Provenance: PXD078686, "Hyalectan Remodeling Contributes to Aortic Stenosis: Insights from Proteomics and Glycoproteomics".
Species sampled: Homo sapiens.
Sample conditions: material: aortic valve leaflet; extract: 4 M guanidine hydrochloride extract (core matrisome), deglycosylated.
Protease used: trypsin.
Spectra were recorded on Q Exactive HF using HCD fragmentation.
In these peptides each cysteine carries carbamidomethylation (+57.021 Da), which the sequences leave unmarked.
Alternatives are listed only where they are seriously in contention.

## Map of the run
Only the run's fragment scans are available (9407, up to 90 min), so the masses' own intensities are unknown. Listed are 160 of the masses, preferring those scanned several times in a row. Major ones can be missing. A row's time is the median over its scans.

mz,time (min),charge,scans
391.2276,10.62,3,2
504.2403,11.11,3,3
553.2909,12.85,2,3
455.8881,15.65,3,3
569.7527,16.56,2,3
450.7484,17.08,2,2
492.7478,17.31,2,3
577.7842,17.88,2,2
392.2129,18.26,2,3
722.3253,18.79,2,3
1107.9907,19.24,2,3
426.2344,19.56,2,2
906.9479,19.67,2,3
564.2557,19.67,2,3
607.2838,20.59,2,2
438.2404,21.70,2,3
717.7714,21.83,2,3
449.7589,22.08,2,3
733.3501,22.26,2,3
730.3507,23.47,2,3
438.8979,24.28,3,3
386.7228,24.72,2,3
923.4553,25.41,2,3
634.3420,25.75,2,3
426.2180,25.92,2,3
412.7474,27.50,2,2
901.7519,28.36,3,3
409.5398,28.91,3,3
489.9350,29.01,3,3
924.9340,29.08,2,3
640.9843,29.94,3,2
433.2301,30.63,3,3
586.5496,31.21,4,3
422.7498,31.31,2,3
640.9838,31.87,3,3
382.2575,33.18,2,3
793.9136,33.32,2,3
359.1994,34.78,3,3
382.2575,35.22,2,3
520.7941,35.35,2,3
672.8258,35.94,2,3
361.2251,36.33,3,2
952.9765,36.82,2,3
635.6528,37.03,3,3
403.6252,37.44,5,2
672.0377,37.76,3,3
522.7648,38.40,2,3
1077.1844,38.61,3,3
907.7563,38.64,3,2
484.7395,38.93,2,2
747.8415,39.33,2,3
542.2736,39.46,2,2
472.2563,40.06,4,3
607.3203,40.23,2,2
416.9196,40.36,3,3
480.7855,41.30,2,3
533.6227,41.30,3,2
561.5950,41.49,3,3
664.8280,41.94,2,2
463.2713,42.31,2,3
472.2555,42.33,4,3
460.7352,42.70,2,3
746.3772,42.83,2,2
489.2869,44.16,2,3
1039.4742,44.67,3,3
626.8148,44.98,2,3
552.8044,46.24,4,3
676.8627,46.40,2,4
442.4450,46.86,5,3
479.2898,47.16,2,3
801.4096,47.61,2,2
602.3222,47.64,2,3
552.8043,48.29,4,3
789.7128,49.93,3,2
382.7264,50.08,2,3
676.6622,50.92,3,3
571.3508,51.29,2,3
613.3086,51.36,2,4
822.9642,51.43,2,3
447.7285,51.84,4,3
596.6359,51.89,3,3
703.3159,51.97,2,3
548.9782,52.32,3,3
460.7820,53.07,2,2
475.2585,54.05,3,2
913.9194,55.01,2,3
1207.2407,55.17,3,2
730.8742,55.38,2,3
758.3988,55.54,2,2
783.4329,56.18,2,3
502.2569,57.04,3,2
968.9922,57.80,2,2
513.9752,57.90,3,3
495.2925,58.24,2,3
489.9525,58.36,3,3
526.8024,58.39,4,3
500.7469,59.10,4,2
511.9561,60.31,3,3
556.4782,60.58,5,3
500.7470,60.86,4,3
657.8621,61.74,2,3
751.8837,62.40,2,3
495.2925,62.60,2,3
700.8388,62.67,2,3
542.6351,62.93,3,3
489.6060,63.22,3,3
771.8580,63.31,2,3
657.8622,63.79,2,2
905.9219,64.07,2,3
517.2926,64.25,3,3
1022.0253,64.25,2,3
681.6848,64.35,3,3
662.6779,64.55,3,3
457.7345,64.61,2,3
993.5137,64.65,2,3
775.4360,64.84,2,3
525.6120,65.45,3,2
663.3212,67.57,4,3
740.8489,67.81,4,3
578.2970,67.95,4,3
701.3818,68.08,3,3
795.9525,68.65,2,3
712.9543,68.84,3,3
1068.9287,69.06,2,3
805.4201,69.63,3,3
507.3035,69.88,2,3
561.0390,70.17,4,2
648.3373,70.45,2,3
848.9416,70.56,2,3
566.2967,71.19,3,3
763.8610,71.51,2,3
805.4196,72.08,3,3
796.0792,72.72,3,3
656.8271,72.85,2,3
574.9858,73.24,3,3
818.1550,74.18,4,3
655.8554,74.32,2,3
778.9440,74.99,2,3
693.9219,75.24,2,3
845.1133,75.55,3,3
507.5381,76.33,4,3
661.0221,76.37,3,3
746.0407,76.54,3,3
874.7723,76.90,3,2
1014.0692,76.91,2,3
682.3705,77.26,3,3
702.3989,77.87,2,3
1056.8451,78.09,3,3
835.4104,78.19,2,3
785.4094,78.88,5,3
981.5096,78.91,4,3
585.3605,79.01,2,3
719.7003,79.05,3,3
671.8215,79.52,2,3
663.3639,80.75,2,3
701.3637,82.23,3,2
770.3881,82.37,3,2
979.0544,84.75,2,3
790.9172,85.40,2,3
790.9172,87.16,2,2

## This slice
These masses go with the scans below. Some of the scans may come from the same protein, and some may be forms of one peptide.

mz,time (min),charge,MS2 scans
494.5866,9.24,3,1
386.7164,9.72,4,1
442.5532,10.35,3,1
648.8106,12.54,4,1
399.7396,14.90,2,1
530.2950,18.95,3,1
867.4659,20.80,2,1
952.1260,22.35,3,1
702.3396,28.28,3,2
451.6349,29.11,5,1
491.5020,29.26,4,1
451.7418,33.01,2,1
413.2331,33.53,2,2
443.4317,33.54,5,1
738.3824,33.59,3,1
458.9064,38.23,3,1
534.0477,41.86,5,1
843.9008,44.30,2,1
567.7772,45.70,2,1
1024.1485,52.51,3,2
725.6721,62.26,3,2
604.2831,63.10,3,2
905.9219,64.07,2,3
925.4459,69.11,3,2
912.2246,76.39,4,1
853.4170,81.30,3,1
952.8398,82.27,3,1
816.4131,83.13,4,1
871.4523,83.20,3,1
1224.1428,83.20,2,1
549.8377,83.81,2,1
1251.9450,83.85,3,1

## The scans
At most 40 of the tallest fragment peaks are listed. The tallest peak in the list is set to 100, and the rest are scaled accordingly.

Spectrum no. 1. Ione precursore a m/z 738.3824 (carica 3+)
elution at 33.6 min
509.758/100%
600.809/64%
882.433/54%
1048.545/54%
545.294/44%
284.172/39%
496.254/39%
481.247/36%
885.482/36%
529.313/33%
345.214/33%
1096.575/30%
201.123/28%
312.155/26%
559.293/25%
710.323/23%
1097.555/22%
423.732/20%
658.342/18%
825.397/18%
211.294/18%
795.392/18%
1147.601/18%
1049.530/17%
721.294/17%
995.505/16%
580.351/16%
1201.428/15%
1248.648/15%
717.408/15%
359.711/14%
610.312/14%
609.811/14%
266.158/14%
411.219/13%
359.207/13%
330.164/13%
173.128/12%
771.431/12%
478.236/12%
Plausible peptides:
1. AVRVPGHEDGVTISGLEPDHK 99%
Source protein: Tenascin-X (TNXB, P22105)
Marked peaks:
284.17  y2
496.25  y4
795.39  y7
882.43  y8
995.51  y9
1096.58  y10
580.35  b6
717.41  b7
359.21  b7++
423.73  b8++
481.25  b9++
509.76  b10++
559.29  b11++
609.81  b12++
478.24  y4-H2O
600.81  b12-H2O++
173.13  int. VT-CO
201.12  int. VT
610.31  b12++ 13C

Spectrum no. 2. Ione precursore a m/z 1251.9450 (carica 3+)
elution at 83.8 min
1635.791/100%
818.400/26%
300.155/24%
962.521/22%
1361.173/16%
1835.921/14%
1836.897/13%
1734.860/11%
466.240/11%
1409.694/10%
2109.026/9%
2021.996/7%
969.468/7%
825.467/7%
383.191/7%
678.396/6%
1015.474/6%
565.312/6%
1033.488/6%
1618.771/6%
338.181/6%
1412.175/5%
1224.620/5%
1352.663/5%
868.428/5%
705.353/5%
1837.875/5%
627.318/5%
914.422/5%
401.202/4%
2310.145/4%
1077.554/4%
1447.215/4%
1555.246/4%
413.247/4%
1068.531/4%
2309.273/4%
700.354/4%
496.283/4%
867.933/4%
Plausible peptides:
1. LGELTMTDATPDSLSLSWTVPEGQFDHFLVQYR 99%
Source protein: Tenascin-X (TNXB, P22105)
Marked peaks:
338.18  y2
466.24  y3
565.31  y4
678.40  y5
825.47  y6
962.52  y7
1077.55  y8
1224.62  y9
1352.66  y10
1409.69  y11
705.35  y11++
1635.79  y13
818.40  y13++
1734.86  y14
867.93  y14++
1835.92  y15
2022.00  y16
2109.03  y17
1361.17  y23++
1447.22  y25++
1555.25  y27++
300.16  b3
413.25  b4
1033.49  b10
1618.77  y13-NH3
496.28  b5-H2O
627.32  b6-H2O
914.42  b9-H2O
1015.47  b10-H2O
383.19  int. VPEG
401.20  int. GELT
868.43  y14++ 13C

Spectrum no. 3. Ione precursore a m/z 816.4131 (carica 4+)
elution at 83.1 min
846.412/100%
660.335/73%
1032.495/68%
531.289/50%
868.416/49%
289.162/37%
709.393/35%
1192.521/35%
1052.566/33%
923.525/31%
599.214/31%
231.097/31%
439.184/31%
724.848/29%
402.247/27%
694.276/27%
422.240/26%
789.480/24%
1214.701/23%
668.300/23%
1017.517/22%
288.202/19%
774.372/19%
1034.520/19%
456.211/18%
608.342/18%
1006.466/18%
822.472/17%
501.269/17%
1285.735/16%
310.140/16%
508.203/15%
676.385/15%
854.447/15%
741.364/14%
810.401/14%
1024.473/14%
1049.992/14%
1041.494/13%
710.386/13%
Plausible peptides:
1. SIGSEPHEDHVFLVANFSQIETLTSVFQK selected as M+3 70%
2. SIGSEPHEDHVFLVAN(+0.98)FSQIETLTSVFQK selected as M+2 15%
Source protein: Matrilin-2 (MATN2, O00339)
Marked peaks for the first candidate:
422.24  y3
608.34  y5
709.39  y6
822.47  y7
923.53  y8
1052.57  y9
668.30  b12++
724.85  b13++
774.37  b14++
456.21  b5-H2O

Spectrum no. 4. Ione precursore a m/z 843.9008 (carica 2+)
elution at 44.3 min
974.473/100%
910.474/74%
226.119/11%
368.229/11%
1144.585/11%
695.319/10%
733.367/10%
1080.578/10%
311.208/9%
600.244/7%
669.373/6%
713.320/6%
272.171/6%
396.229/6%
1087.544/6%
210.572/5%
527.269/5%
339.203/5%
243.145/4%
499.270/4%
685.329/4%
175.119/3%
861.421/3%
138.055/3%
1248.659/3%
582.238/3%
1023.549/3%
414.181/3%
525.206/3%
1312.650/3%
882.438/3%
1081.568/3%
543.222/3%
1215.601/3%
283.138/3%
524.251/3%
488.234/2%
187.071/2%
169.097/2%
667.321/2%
Plausible peptides:
1. GEMGPAGIP(+15.99)GAP(+15.99)GLM(+15.99)GAR 75%
Source protein: Collagen alpha-1(III) chain (COL3A1, P02461), if the peptide is right
Marked peaks:
175.12  y1
733.37  y7
861.42  y9
974.47  y10
1087.54  y11
1144.59  y12
1215.60  y13
1312.65  y14
187.07  b2
543.22  b6
600.24  b7
713.32  b8
910.47  y10-CH4SO
1023.55  y11-CH4SO
1080.58  y12-CH4SO
1248.66  y14-CH4SO
525.21  b6-H2O
582.24  b7-H2O
695.32  b8-H2O
685.33  a8
169.10  int. PA
226.12  int. GPA
283.14  int. GPAG
339.20  int. PAGI

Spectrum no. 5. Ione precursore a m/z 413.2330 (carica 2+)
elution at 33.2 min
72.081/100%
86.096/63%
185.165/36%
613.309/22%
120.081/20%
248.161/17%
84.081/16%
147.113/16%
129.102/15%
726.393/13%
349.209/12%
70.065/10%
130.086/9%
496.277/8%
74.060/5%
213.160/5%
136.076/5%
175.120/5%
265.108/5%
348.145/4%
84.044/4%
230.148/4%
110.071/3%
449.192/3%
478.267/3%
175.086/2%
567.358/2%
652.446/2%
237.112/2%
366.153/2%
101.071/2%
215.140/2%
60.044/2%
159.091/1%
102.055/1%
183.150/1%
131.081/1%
Plausible peptides:
1. VLHVDSR 75%
Source protein: Rab proteins geranylgeranyltransferase component A 1 (CHM, P24386), if the peptide is right
Marked peaks:
175.12  y1
613.31  y5
726.39  y6
213.16  b2
185.17  a2
60.04  immonium S
72.08  immonium V
86.10  immonium L/I
110.07  immonium H

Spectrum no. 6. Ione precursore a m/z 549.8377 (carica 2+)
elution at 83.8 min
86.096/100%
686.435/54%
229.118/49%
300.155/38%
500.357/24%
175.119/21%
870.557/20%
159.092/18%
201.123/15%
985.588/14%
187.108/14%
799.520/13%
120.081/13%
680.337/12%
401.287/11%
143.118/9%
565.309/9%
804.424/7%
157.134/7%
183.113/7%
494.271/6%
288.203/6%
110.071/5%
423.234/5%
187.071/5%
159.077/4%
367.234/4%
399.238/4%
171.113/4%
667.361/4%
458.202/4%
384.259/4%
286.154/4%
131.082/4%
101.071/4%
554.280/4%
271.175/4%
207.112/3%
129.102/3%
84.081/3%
Plausible peptides:
1. LDALWVLLR 99%
Source protein: Anthrax toxin receptor 1 (ANTXR1, Q9H6X2)
Marked peaks:
175.12  y1
288.20  y2
401.29  y3
500.36  y4
686.44  y5
799.52  y6
870.56  y7
985.59  y8
229.12  b2
300.16  b3
271.18  y2-NH3
384.26  y3-NH3
201.12  a2
159.08  int. DA-CO
187.07  int. DA
286.15  int. WV
399.24  int. LWV
86.10  immonium L/I
159.09  immonium W
Probably co-isolated: DVWGIEGPIDAAFTR (3+), giving y3 423.23, b4 458.20, y4 494.27, y5 565.31, y6 680.34

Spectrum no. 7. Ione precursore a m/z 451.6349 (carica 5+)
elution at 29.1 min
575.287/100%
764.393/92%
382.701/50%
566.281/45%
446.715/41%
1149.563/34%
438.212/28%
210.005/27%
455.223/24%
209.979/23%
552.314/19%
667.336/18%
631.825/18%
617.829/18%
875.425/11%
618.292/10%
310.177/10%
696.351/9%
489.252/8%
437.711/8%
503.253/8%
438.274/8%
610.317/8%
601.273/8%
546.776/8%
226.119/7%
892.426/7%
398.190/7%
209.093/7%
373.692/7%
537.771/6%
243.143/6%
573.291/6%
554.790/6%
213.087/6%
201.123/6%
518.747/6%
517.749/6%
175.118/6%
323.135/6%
Plausible peptides:
1. VPGHEDRVTISGLEPDNKYK 90%
Source protein: Tenascin-X (TNXB, P22105)
Marked peaks:
310.18  y2
438.27  y3
552.31  y4
667.34  y5
764.39  y6
382.70  y6++
373.69  y6-H2O++
875.43  y7-H2O
438.21  y7-H2O++
455.22  int. PDNK
618.29  int. PDNKY

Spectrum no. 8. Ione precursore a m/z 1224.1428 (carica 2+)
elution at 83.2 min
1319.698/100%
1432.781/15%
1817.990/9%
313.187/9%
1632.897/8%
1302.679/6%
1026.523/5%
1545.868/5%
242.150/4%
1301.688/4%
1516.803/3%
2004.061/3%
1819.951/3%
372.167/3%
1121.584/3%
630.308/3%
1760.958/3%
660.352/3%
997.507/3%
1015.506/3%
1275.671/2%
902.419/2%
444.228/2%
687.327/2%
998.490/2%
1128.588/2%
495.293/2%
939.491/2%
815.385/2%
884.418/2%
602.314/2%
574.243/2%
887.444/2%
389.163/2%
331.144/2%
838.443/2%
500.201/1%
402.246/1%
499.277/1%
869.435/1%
Plausible peptides:
1. LQAMWGQSLLPPVSTSFTTGGLR 99%
Source protein: Tenascin-X (TNXB, P22105)
Marked peaks:
402.25  y4
838.44  y8
939.49  y9
1026.52  y10
1319.70  y13
660.35  y13++
1432.78  y14
1545.87  y15
1632.90  y16
1760.96  y17
1817.99  y18
2004.06  y19
242.15  b2
313.19  b3
444.23  b4
630.31  b5
687.33  b6
815.39  b7
902.42  b8
1015.51  b9
1128.59  b10
1301.69  y13-H2O
1302.68  y13-NH3
884.42  b8-H2O
602.31  a5
331.14  int. QAM
372.17  int. WGQ
389.16  int. AMW

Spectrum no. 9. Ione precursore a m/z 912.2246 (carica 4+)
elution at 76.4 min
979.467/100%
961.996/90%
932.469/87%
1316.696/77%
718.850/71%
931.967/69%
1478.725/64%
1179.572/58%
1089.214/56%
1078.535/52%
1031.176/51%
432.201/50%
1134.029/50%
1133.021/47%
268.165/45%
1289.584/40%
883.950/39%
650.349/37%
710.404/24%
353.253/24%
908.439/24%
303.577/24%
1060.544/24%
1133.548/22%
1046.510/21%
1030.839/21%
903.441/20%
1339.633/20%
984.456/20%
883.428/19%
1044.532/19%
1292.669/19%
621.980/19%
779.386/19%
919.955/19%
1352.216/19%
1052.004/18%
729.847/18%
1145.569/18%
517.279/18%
Plausible peptides:
1. LGPISADSTTAPLEKELPPHLGELTVAEETSSSLR 90%
Source protein: Tenascin-X (TNXB, P22105)
Marked peaks:
650.35  y6
779.39  y7
908.44  y8
979.47  y9
1078.54  y10
1179.57  y11
1292.67  y12
1478.73  y14
962.00  y18++
1316.70  y24++
1352.22  y25++
1089.21  y31+++
883.95  y34++++
268.17  b3
1060.54  y10-H2O
710.40  int. PLEKEL

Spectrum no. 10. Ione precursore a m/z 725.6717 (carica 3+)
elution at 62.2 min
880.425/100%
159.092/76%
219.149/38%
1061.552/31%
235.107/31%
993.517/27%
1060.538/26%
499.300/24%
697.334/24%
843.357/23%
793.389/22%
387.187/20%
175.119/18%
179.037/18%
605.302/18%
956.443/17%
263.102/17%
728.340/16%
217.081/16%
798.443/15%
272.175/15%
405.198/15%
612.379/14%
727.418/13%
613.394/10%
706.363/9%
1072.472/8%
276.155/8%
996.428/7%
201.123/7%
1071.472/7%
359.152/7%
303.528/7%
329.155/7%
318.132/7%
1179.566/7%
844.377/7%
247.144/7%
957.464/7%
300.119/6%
Plausible peptides:
1. FVSETDTSEWISSTTVEEK 99%
Source protein: Versican core protein (VCAN, P13611)
Marked peaks:
276.16  y2
405.20  y3
605.30  y5
706.36  y6
793.39  y7
880.43  y8
993.52  y9
1179.57  y10
247.14  b2
996.43  b9
387.19  y3-H2O
219.15  a2
201.12  int. IS
217.08  int. SE
300.12  int. SET-H2O
318.13  int. SET
159.09  immonium W

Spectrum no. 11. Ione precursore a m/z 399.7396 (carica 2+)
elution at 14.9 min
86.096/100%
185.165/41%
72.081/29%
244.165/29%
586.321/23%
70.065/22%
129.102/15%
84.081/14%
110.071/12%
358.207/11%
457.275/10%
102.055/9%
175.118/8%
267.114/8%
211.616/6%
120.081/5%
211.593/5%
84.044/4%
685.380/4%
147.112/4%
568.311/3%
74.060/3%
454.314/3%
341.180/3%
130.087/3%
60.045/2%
Plausible peptides:
1. LVEVNPK 99%
Source protein: Proteoglycan 4 (PRG4, Q92954) (or a close relative)
Marked peaks:
147.11  y1
244.17  y2
358.21  y3
457.28  y4
586.32  y5
685.38  y6
129.10  y1-H2O
130.09  y1-NH3
341.18  y3-NH3
568.31  y5-H2O
185.17  a2
70.07  immonium P
72.08  immonium V
84.04  immonium E-H2O
84.08  immonium K-NH3
86.10  immonium L/I
102.06  immonium E

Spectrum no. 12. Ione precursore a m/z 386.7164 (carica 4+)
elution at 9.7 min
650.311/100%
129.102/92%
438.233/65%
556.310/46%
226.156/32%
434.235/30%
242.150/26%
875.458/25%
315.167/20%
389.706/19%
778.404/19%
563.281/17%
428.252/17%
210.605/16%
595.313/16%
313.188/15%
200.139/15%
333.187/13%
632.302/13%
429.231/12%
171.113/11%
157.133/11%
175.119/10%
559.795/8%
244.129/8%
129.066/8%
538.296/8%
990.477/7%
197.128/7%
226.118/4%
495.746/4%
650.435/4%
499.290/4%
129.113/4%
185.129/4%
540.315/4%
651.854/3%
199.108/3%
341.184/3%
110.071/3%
Plausible peptides:
1. LGAIAKDPKSETGTR 99%
Source protein: Collagen alpha-2(VI) chain (COL6A2, P12110)
Marked peaks:
175.12  y1
333.19  y3
434.24  y4
563.28  y5
650.31  y6
778.40  y7
389.71  y7++
875.46  y8
438.23  y8++
990.48  y9
495.75  y9++
559.80  y10++
595.31  y11++
651.85  y12++
171.11  b2
242.15  b3
632.30  y6-H2O
429.23  y8-H2O++
129.07  int. GA
157.13  int. AI-CO
185.13  int. AI
200.14  int. AK
226.16  int. PK
244.13  int. KD
313.19  int. PKS
315.17  int. AKD
341.18  int. KDP
428.25  int. IAKD
129.11  immonium R

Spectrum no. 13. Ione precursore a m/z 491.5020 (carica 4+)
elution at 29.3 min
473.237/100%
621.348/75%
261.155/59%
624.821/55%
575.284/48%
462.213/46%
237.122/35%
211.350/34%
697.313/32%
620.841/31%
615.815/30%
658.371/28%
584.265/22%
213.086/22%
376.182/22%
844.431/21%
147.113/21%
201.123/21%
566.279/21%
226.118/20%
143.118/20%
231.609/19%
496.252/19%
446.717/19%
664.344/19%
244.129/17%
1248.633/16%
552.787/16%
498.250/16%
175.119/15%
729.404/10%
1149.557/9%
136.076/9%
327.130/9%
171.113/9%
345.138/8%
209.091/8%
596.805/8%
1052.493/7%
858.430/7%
Against scan 7, the neutral mass is about 291.16 Da lighter. Moved by the same mass, divided by the ion's charge: that scan's y3 to 147.11 (y1 here), y4 to 261.16 (y2 here), y5 to 376.18 (y3 here), y6 to 473.24 (y4 here), y6++ to 237.12 (y4++ here).
Plausible peptides:
1. VPGHEDRVTISGLEPDNK 90%
Source protein: Tenascin-X (TNXB, P22105)
Marked peaks:
147.11  y1
261.16  y2
376.18  y3
473.24  y4
237.12  y4++
496.25  b9++
552.79  b10++
1248.63  b12
624.82  b12++
244.13  y2-NH3
584.27  y5-H2O
615.82  b12-H2O++
143.12  int. GL-CO
171.11  int. GL
201.12  int. VT
213.09  int. PD
327.13  int. PDN

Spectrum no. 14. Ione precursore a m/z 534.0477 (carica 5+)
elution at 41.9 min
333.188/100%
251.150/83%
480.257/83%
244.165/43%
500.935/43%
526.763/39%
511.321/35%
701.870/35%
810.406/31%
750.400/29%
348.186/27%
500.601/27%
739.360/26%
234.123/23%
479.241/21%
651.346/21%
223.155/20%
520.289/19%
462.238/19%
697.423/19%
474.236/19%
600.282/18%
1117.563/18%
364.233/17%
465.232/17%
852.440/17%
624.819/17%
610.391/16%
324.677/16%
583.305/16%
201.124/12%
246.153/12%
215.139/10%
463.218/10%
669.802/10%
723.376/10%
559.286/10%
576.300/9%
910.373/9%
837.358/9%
Plausible peptides:
1. LHLEGYHGTAGDSMSYHSGSVFSAR 90%
Source protein: Tenascin-X (TNXB, P22105)
Marked peaks:
246.15  y2
333.19  y3
480.26  y4
723.38  y7
810.41  y8
474.24  y9++
251.15  b2
364.23  b3
669.80  b13++
462.24  y4-H2O
324.68  y6-H2O++
465.23  y9-H2O++
223.16  a2
463.22  int. LEGY
Probably co-isolated: VPTAIHQLYLDSNK (3+), giving y3 348.19, y5 576.30, y6 739.36, y7 852.44, y9 1117.56

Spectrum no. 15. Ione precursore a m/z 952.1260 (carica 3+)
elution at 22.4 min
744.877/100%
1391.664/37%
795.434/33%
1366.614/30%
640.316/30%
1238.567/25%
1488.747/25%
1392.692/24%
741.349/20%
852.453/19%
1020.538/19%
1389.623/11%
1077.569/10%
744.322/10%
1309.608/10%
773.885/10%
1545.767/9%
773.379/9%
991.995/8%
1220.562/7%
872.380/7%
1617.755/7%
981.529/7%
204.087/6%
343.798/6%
Plausible peptides:
1. GAP(+15.99)GEKGEGGP(+15.99)P(+15.99)GVAGPP(+15.99)GGSGPAGPP(+15.99)GPQGVK 30%
Source protein: Collagen alpha-1(III) chain (COL3A1, P02461), if the peptide is right
Marked peaks:
795.43  y8
852.45  y9
1020.54  y11
1077.57  y12
1391.66  y16
1488.75  y17
744.88  y17++
1545.77  y18
773.38  y18++
1238.57  b14
1309.61  b15
1366.61  b16
1220.56  b14-H2O
773.89  y18++ 13C

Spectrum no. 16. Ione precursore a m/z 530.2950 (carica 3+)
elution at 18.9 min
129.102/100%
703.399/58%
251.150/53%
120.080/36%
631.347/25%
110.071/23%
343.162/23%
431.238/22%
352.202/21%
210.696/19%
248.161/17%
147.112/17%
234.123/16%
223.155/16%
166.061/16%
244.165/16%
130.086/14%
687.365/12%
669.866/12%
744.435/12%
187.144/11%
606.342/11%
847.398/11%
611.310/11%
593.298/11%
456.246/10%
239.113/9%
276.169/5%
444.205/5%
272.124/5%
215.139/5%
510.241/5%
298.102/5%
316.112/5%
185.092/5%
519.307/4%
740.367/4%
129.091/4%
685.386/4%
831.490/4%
Plausible peptides:
1. LHTTSAFKPSSAITK 99%
Source protein: Versican core protein (VCAN, P13611)
Marked peaks:
147.11  y1
248.16  y2
519.31  y5
606.34  y6
703.40  y7
831.49  y8
669.87  y13++
251.15  b2
352.20  b3
611.31  b6
129.10  y1-H2O
130.09  y1-NH3
685.39  y7-H2O
593.30  b6-H2O
740.37  b7-H2O
223.16  a2
185.09  int. PS
187.14  int. IT-CO
215.14  int. IT
239.11  int. HT
272.12  int. PSS
276.17  int. FK
343.16  int. PSSA
456.25  int. PSSAI
110.07  immonium H
120.08  immonium F

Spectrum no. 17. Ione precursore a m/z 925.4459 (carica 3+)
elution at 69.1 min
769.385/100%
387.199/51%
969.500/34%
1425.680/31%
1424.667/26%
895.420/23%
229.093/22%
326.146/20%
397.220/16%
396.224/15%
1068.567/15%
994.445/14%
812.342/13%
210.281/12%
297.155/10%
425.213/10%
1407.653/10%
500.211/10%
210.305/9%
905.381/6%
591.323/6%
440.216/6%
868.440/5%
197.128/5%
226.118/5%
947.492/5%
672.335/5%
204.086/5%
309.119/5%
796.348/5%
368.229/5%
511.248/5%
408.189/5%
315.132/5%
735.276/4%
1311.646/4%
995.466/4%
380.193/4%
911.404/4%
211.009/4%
Plausible peptides:
1. DAQGQPQAVPVAGDENEVTVPGLDPDR 90%
Source protein: Tenascin-X (TNXB, P22105)
Marked peaks:
387.20  y3
672.34  y6
769.39  y7
868.44  y8
969.50  y9
1068.57  y10
1311.65  y12
315.13  b3
500.21  b5
796.35  b8
895.42  b9
197.13  int. VP
226.12  int. QP
297.16  int. PQA
396.22  int. PQAV
425.21  int. QPQA
440.22  int. PVAGD

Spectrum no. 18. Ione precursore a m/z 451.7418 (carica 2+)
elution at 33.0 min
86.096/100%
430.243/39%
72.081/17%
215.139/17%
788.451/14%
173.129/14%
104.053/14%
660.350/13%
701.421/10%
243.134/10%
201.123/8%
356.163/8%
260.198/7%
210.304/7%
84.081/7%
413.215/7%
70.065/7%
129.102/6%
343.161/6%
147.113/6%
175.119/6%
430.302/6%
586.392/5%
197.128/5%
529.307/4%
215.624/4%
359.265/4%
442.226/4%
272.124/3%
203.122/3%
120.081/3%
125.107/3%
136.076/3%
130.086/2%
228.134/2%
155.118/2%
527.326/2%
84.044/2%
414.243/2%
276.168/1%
Plausible peptides:
1. ELMVPGTR 99%
Source protein: Tenascin-X (TNXB, P22105) (or a close relative)
Marked peaks:
175.12  y1
276.17  y2
430.24  y4
215.62  y4++
529.31  y5
660.35  y6
243.13  b2
413.22  y4-NH3
356.16  b3-H2O
215.14  a2
197.13  int. VP
70.07  immonium P
72.08  immonium V
84.04  immonium E-H2O
86.10  immonium L/I
104.05  immonium M
Probably co-isolated: LSDGVAVLK (2+), giving y1 147.11, b2 201.12, y2 260.20, y3 359.27, y4 430.30, y6 586.39, y7 701.42, y8 788.45

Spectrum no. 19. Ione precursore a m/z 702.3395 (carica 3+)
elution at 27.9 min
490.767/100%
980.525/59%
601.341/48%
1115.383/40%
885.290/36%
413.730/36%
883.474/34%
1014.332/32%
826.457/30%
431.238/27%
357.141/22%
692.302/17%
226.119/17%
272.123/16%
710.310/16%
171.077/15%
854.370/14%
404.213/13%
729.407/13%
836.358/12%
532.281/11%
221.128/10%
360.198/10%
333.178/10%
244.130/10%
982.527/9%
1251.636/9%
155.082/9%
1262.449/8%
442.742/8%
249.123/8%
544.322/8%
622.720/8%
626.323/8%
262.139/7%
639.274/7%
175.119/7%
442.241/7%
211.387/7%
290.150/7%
Plausible peptides: no peptide assigned

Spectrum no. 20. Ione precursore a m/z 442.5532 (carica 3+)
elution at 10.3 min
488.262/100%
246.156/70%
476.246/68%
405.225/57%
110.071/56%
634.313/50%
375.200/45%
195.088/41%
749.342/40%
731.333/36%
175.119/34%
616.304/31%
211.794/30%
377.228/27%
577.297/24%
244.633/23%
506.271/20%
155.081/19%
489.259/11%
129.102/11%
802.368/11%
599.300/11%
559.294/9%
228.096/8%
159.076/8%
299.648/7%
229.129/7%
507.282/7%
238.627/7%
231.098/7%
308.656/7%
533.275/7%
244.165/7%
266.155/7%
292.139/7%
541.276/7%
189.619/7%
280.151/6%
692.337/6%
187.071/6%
Plausible peptides:
1. HGPLTADGTTEAR 99%
Source protein: Tenascin-X (TNXB, P22105)
Marked peaks:
175.12  y1
246.16  y2
375.20  y3
476.25  y4
238.63  y4++
577.30  y5
634.31  y6
749.34  y7
195.09  b2
292.14  b3
405.23  b4
506.27  b5
692.34  b7
229.13  y2-NH3
616.30  y6-H2O
308.66  y6-H2O++
802.37  y8-H2O
488.26  b5-H2O
244.63  b5-H2O++
559.29  b6-H2O
280.15  b6-H2O++
377.23  a4
155.08  int. GP
159.08  int. GT
187.07  int. AD
231.10  int. TE
110.07  immonium H

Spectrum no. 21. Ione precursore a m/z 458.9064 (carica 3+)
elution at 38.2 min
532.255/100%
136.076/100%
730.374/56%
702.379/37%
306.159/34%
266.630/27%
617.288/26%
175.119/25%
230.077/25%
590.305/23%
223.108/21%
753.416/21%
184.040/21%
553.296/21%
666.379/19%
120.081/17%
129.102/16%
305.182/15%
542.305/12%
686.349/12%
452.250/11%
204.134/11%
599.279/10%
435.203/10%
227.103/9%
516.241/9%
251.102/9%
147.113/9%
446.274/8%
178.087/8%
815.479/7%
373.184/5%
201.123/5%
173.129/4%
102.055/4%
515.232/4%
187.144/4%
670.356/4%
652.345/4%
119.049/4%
Plausible peptides:
1. ERTETLIPEMR 99%
Source protein: Versican core protein (VCAN, P13611)
Marked peaks:
175.12  y1
306.16  y2
435.20  y3
532.26  y4
266.63  y4++
516.24  b4
617.29  b5
730.37  b6
515.23  y4-NH3
599.28  b5-H2O
102.06  a1
702.38  a6

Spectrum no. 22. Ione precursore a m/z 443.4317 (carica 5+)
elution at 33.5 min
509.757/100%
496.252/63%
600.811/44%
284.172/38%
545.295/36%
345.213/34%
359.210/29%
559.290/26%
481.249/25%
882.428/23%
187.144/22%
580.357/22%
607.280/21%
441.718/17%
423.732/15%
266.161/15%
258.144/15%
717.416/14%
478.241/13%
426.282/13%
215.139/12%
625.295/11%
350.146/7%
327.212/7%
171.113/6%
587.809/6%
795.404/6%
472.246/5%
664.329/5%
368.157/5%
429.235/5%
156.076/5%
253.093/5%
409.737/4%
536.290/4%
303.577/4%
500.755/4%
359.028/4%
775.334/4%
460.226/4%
Same neutral mass as scan 1, in a different charge state and at about the same time. Recurring here: scan 1's b8++, b9++, b10++, b11++, y2, y4, y7 and y8.
Plausible peptides:
1. AVRVPGHEDGVTISGLEPDHK 99%
Source protein: Tenascin-X (TNXB, P22105)
Marked peaks:
284.17  y2
496.25  y4
625.30  y5
795.40  y7
882.43  y8
441.72  y8++
171.11  b2
327.21  b3
426.28  b4
580.36  b6
717.42  b7
359.21  b7++
423.73  b8++
481.25  b9++
509.76  b10++
559.29  b11++
266.16  y2-H2O
478.24  y4-H2O
607.28  y5-H2O
472.25  b9-H2O++
500.76  b10-H2O++
600.81  b12-H2O++
187.14  int. TI-CO
215.14  int. TI
253.09  int. DH
258.14  int. GVT
350.15  int. PDH

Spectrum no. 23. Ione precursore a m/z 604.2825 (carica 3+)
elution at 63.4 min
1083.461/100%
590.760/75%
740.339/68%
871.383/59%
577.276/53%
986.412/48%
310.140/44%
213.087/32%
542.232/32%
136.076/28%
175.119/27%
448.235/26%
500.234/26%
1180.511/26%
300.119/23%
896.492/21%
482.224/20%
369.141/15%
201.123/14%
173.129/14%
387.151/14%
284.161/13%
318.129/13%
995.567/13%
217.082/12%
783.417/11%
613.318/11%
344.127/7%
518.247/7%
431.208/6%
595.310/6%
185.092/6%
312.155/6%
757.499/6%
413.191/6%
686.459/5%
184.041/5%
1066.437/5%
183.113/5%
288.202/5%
Plausible peptides:
1. ISETSLPPDMYECLR 99%
Source protein: Lumican (LUM, P51884)
Marked peaks:
175.12  y1
288.20  y2
448.24  y3
577.28  y4
740.34  y5
871.38  y6
986.41  y7
1083.46  y8
542.23  y8++
1180.51  y9
590.76  y9++
201.12  b2
431.21  b4
518.25  b5
1066.44  y8-NH3
183.11  b2-H2O
312.16  b3-H2O
500.23  b5-H2O
613.32  b6-H2O
173.13  a2
185.09  int. PD-CO
213.09  int. PD
217.08  int. SE
300.12  int. SET-H2O
310.14  int. PPD
318.13  int. SET
344.13  int. PDM
136.08  immonium Y

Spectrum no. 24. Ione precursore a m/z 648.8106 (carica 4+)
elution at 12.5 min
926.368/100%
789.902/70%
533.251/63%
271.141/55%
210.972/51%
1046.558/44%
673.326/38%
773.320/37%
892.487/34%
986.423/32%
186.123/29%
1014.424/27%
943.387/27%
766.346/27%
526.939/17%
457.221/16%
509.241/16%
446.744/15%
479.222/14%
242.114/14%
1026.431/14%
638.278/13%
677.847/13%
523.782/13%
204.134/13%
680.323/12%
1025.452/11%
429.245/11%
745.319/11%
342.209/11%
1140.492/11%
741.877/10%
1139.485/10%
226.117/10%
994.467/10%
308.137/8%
Plausible peptides:
1. GDRGENGSP(+15.99)GAP(+15.99)GAPGHPGPP(+15.99)GPVGPAGK 15%
2. GDRGENGSP(+15.99)GAPGAP(+15.99)GHPGPP(+15.99)GPVGPAGK 15%
Source protein: Collagen alpha-1(III) chain (COL3A1, P02461), if the peptide is right
Marked peaks for the first candidate:
204.13  y2
429.25  y5
892.49  y10
446.74  y10++
1046.56  y12
523.78  y12++
789.90  y18++
526.94  y18+++
773.32  b8
943.39  b10
1014.42  b11
186.12  y2-H2O
926.37  b10-NH3
745.32  a8
986.42  a11
226.12  int. GAP
242.11  int. P(+15.99)GA

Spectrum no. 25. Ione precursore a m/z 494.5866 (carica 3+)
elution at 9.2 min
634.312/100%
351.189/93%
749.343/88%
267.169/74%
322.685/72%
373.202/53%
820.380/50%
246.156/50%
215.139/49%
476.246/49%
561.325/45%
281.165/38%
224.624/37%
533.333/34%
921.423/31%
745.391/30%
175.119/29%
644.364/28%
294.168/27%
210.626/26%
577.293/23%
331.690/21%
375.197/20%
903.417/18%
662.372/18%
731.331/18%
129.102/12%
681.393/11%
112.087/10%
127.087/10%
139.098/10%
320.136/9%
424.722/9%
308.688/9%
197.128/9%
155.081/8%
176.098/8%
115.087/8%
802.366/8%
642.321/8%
Compared with scan 20, this peptide measures about 156.10 Da heavier. Recurring here: that scan's y1, y2, y3, y4, y5, y6 and y7. Moved by the same mass: that scan's b2 to 351.19 (b3 here), b4 to 561.33 (b5 here), b5 to 662.37 (b6 here).
Plausible peptides:
1. RHGPLTADGTTEAR 99%
Source protein: Tenascin-X (TNXB, P22105)
Marked peaks:
175.12  y1
246.16  y2
375.20  y3
476.25  y4
577.29  y5
634.31  y6
749.34  y7
820.38  y8
921.42  y9
294.17  b2
351.19  b3
176.10  b3++
224.62  b4++
561.33  b5
281.17  b5++
662.37  b6
331.69  b6++
424.72  b8++
731.33  y7-H2O
802.37  y8-H2O
903.42  y9-H2O
644.36  b6-H2O
322.69  b6-H2O++
533.33  a5
127.09  int. GP-CO
155.08  int. GP
197.13  int. LT-H2O
215.14  int. LT
112.09  immonium R-NH3

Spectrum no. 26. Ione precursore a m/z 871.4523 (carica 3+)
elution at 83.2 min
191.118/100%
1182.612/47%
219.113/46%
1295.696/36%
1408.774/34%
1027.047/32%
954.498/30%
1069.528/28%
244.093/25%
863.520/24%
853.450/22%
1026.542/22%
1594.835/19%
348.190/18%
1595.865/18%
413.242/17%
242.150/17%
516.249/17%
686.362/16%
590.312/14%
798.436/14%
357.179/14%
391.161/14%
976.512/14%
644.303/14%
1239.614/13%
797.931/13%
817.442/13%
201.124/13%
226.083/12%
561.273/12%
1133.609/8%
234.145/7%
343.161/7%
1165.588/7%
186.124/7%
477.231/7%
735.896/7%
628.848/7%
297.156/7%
Plausible peptides:
1. AFENVTDLQWLILDHNLLENSK 99%
Source protein: Lumican (LUM, P51884)
Marked peaks:
234.15  y2
348.19  y3
477.23  y4
590.31  y5
817.44  y7
954.50  y8
1069.53  y9
1182.61  y10
1295.70  y11
1408.77  y12
797.93  y13++
1026.54  y17++
219.11  b2
1165.59  y10-NH3
853.45  y14-NH3++
644.30  b6-H2O
191.12  a2
201.12  int. VT
226.08  int. EN-H2O
242.15  int. LQ
244.09  int. EN
343.16  int. ENV
357.18  int. DLQ
391.16  int. FEN
798.44  y13++ 13C
1027.05  y17++ 13C

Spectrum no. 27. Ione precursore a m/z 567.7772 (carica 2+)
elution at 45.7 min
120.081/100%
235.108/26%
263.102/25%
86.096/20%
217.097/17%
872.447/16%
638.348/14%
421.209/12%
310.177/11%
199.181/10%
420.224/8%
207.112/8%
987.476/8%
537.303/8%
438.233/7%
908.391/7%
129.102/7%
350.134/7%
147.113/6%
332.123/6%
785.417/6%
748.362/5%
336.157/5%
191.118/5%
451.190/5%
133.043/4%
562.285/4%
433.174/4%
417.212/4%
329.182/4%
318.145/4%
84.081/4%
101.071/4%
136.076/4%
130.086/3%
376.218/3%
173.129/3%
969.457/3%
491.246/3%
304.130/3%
Plausible peptides:
1. FDSFTVQYK 99%
Source protein: Tenascin-X (TNXB, P22105)
Marked peaks:
147.11  y1
310.18  y2
438.23  y3
537.30  y4
638.35  y5
785.42  y6
872.45  y7
987.48  y8
263.10  b2
350.13  b3
129.10  y1-H2O
130.09  y1-NH3
420.22  y3-H2O
421.21  y3-NH3
969.46  y8-H2O
332.12  b3-H2O
235.11  a2
318.15  int. SFT-H2O
329.18  int. TVQ
336.16  int. SFT
84.08  immonium K-NH3
101.07  immonium Q
120.08  immonium F
136.08  immonium Y

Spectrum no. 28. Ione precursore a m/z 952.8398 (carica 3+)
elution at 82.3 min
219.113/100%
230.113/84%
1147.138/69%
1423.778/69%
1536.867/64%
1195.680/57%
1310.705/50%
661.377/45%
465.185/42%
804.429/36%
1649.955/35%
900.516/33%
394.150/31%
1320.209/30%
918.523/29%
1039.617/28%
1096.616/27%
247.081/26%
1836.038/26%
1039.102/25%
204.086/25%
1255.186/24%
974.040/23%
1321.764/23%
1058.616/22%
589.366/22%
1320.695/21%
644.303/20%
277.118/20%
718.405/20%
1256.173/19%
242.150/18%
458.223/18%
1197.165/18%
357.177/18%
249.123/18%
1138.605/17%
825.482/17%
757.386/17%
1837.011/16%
Plausible peptides:
1. AFENVTDLQWLILDHNLLENSKIK selected as M+3 65%
2. AFEN(+0.98)VTDLQWLILDHNLLENSKIK selected as M+2 30%
Source protein: Lumican (LUM, P51884)
Marked peaks for the first candidate:
589.37  y5
718.41  y6
1058.62  y9
1195.68  y10
1310.71  y11
1423.78  y12
1536.87  y13
1649.96  y14
825.48  y14++
1836.04  y15
918.52  y15++
1039.10  y17++
1096.62  y18++
1147.14  y19++
219.11  b2
974.04  y16-NH3++
1138.61  y19-NH3++
644.30  b6-H2O
242.15  int. LQ
249.12  int. FE-CO
277.12  int. FE
357.18  int. DLQ
458.22  int. TDLQ

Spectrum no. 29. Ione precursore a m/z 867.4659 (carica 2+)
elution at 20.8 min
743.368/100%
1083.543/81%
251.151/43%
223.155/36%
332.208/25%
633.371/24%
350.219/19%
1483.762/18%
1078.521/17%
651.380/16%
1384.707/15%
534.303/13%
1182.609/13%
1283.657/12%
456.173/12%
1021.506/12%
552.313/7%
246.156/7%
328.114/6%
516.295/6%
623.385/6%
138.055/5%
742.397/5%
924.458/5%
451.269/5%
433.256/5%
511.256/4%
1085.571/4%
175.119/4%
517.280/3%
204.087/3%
Plausible peptides:
1. HLVTTVPKDPEAAEAR 99%
Source protein: Versican core protein (VCAN, P13611)
Marked peaks:
175.12  y1
246.16  y2
743.37  y7
1083.54  y10
1182.61  y11
1283.66  y12
1384.71  y13
1483.76  y14
742.40  y14++
251.15  b2
350.22  b3
451.27  b4
552.31  b5
651.38  b6
332.21  b3-H2O
433.26  b4-H2O
534.30  b5-H2O
633.37  b6-H2O
223.16  a2
623.39  a6

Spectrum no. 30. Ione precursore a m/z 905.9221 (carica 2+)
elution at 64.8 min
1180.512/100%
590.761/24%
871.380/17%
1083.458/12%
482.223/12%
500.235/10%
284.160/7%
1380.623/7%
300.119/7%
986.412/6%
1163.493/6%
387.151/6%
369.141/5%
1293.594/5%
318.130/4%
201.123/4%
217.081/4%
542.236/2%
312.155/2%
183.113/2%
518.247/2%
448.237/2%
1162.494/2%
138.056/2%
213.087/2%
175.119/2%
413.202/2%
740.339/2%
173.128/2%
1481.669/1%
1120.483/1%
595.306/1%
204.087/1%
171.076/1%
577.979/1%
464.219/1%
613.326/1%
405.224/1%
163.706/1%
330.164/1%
Same neutral mass as scan 23, in a different charge state. Recurring here: scan 23's y3, y5, y6, y7, y8, y8++, y9 and y9++.
Plausible peptides:
1. ISETSLPPDMYECLR 99%
Source protein: Lumican (LUM, P51884)
Marked peaks:
175.12  y1
448.24  y3
740.34  y5
871.38  y6
986.41  y7
1083.46  y8
542.24  y8++
1180.51  y9
590.76  y9++
1293.59  y10
1380.62  y11
1481.67  y12
201.12  b2
330.16  b3
518.25  b5
1162.49  y9-H2O
1163.49  y9-NH3
183.11  b2-H2O
312.16  b3-H2O
413.20  b4-H2O
500.24  b5-H2O
613.33  b6-H2O
173.13  a2
213.09  int. PD
217.08  int. SE
300.12  int. SET-H2O
318.13  int. SET

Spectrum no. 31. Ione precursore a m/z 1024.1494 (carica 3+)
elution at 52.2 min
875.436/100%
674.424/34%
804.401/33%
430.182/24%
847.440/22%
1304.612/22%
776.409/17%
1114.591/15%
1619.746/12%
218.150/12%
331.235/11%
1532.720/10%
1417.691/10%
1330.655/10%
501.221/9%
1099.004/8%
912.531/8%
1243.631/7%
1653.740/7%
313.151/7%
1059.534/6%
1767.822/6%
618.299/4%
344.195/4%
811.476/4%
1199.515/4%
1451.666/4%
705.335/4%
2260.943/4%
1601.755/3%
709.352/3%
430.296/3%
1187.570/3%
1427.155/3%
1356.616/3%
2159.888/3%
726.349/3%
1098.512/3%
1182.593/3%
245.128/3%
Plausible peptides:
1. RGQFESVAPSQNFSDSSESDTHPFVIAK selected as M+3 70%
2. RGQFESVAPSQN(+0.98)FSDSSESDTHPFVIAK selected as M+2 25%
Source protein: Versican core protein (VCAN, P13611)
Marked peaks for the first candidate:
218.15  y2
331.24  y3
430.30  y4
674.42  y6
811.48  y7
912.53  y8
1114.59  y10
1243.63  y11
1330.66  y12
1417.69  y13
709.35  y13++
1532.72  y14
1619.75  y15
245.13  b4++
618.30  b5
705.34  b6
804.40  b7
875.44  b8
1059.53  b10
1187.57  b11
1601.76  y15-H2O
776.41  a7
847.44  a8
313.15  int. PSQ
344.20  int. PFV

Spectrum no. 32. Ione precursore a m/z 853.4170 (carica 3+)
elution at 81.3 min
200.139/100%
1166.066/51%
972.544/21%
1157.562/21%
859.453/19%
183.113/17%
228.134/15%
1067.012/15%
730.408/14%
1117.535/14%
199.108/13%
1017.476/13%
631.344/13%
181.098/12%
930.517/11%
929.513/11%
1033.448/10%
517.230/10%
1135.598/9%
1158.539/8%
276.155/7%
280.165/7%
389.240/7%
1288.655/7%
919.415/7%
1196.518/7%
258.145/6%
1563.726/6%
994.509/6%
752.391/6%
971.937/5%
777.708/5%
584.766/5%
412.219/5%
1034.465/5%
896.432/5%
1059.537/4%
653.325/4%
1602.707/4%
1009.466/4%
Plausible peptides: unidentified

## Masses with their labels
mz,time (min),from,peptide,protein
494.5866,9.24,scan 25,RHGPLTADGTTEAR,TNXB
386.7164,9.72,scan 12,LGAIAKDPKSETGTR,COL6A2
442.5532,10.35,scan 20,HGPLTADGTTEAR,TNXB
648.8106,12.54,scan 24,GDRGENGSP(+15.99)GAP(+15.99)GAPGHPGPP(+15.99)GPVGPAGK (only a guess),"COL3A1, if the peptide is right"
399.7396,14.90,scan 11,LVEVNPK,PRG4 (or a close relative)
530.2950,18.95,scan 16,LHTTSAFKPSSAITK,VCAN
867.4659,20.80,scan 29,HLVTTVPKDPEAAEAR,VCAN
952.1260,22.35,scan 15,GAP(+15.99)GEKGEGGP(+15.99)P(+15.99)GVAGPP(+15.99)GGSGPAGPP(+15.99)GPQGVK (only a guess),"COL3A1, if the peptide is right"
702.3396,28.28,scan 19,not assigned,-
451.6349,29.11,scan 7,VPGHEDRVTISGLEPDNKYK,TNXB
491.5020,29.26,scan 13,VPGHEDRVTISGLEPDNK,TNXB
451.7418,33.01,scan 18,ELMVPGTR,TNXB (or a close relative)
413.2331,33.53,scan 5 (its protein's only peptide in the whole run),VLHVDSR (uncertain),"CHM, if the peptide is right (rests on one peptide)"
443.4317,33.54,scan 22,AVRVPGHEDGVTISGLEPDHK,TNXB
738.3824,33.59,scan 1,AVRVPGHEDGVTISGLEPDHK,TNXB
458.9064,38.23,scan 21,ERTETLIPEMR,VCAN
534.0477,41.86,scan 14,LHLEGYHGTAGDSMSYHSGSVFSAR,TNXB
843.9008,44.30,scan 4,GEMGPAGIP(+15.99)GAP(+15.99)GLM(+15.99)GAR (uncertain),"COL3A1, if the peptide is right"
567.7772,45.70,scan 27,FDSFTVQYK,TNXB
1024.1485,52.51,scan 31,RGQFESVAPSQNFSDSSESDTHPFVIAK selected as M+3 (uncertain),VCAN
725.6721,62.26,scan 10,FVSETDTSEWISSTTVEEK,VCAN
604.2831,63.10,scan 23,ISETSLPPDMYECLR,LUM
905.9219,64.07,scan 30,ISETSLPPDMYECLR,LUM
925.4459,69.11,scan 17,DAQGQPQAVPVAGDENEVTVPGLDPDR,TNXB
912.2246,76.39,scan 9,LGPISADSTTAPLEKELPPHLGELTVAEETSSSLR,TNXB
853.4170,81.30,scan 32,not assigned,-
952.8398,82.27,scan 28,AFENVTDLQWLILDHNLLENSKIK selected as M+3 (uncertain),LUM
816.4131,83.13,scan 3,SIGSEPHEDHVFLVANFSQIETLTSVFQK selected as M+3 (uncertain),MATN2
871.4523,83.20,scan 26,AFENVTDLQWLILDHNLLENSK,LUM
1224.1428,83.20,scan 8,LQAMWGQSLLPPVSTSFTTGGLR,TNXB
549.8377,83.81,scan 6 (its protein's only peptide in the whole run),LDALWVLLR,ANTXR1 (rests on one peptide)
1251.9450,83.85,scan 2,LGELTMTDATPDSLSLSWTVPEGQFDHFLVQYR,TNXB

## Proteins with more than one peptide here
- Scans 1, 2, 7, 8, 9, 13, 14, 17, 18, 20, 22, 25 and 27: 12 peptides of Tenascin-X (TNXB, P22105). These scans cover residues 1297-1323, 1399-1407, 1749-1762, 2237-2257, 2349-2368, 2631-2663, 3432-3466, 3708-3715, 4001-4023 and 4147-4171 of its 4244 residues. 1 of the peptides could also come from a close relative.
- Scans 10, 16, 21, 29 and 31: 5 peptides of Versican core protein (VCAN, P13611). These scans cover residues 685-695, 1217-1231, 1415-1458 and 1705-1723 of its 3396 residues.
- Scans 23, 26, 28 and 30: 3 peptides of Lumican (LUM, P51884). These scans cover residues 85-108 and 316-330 of its 338 residues.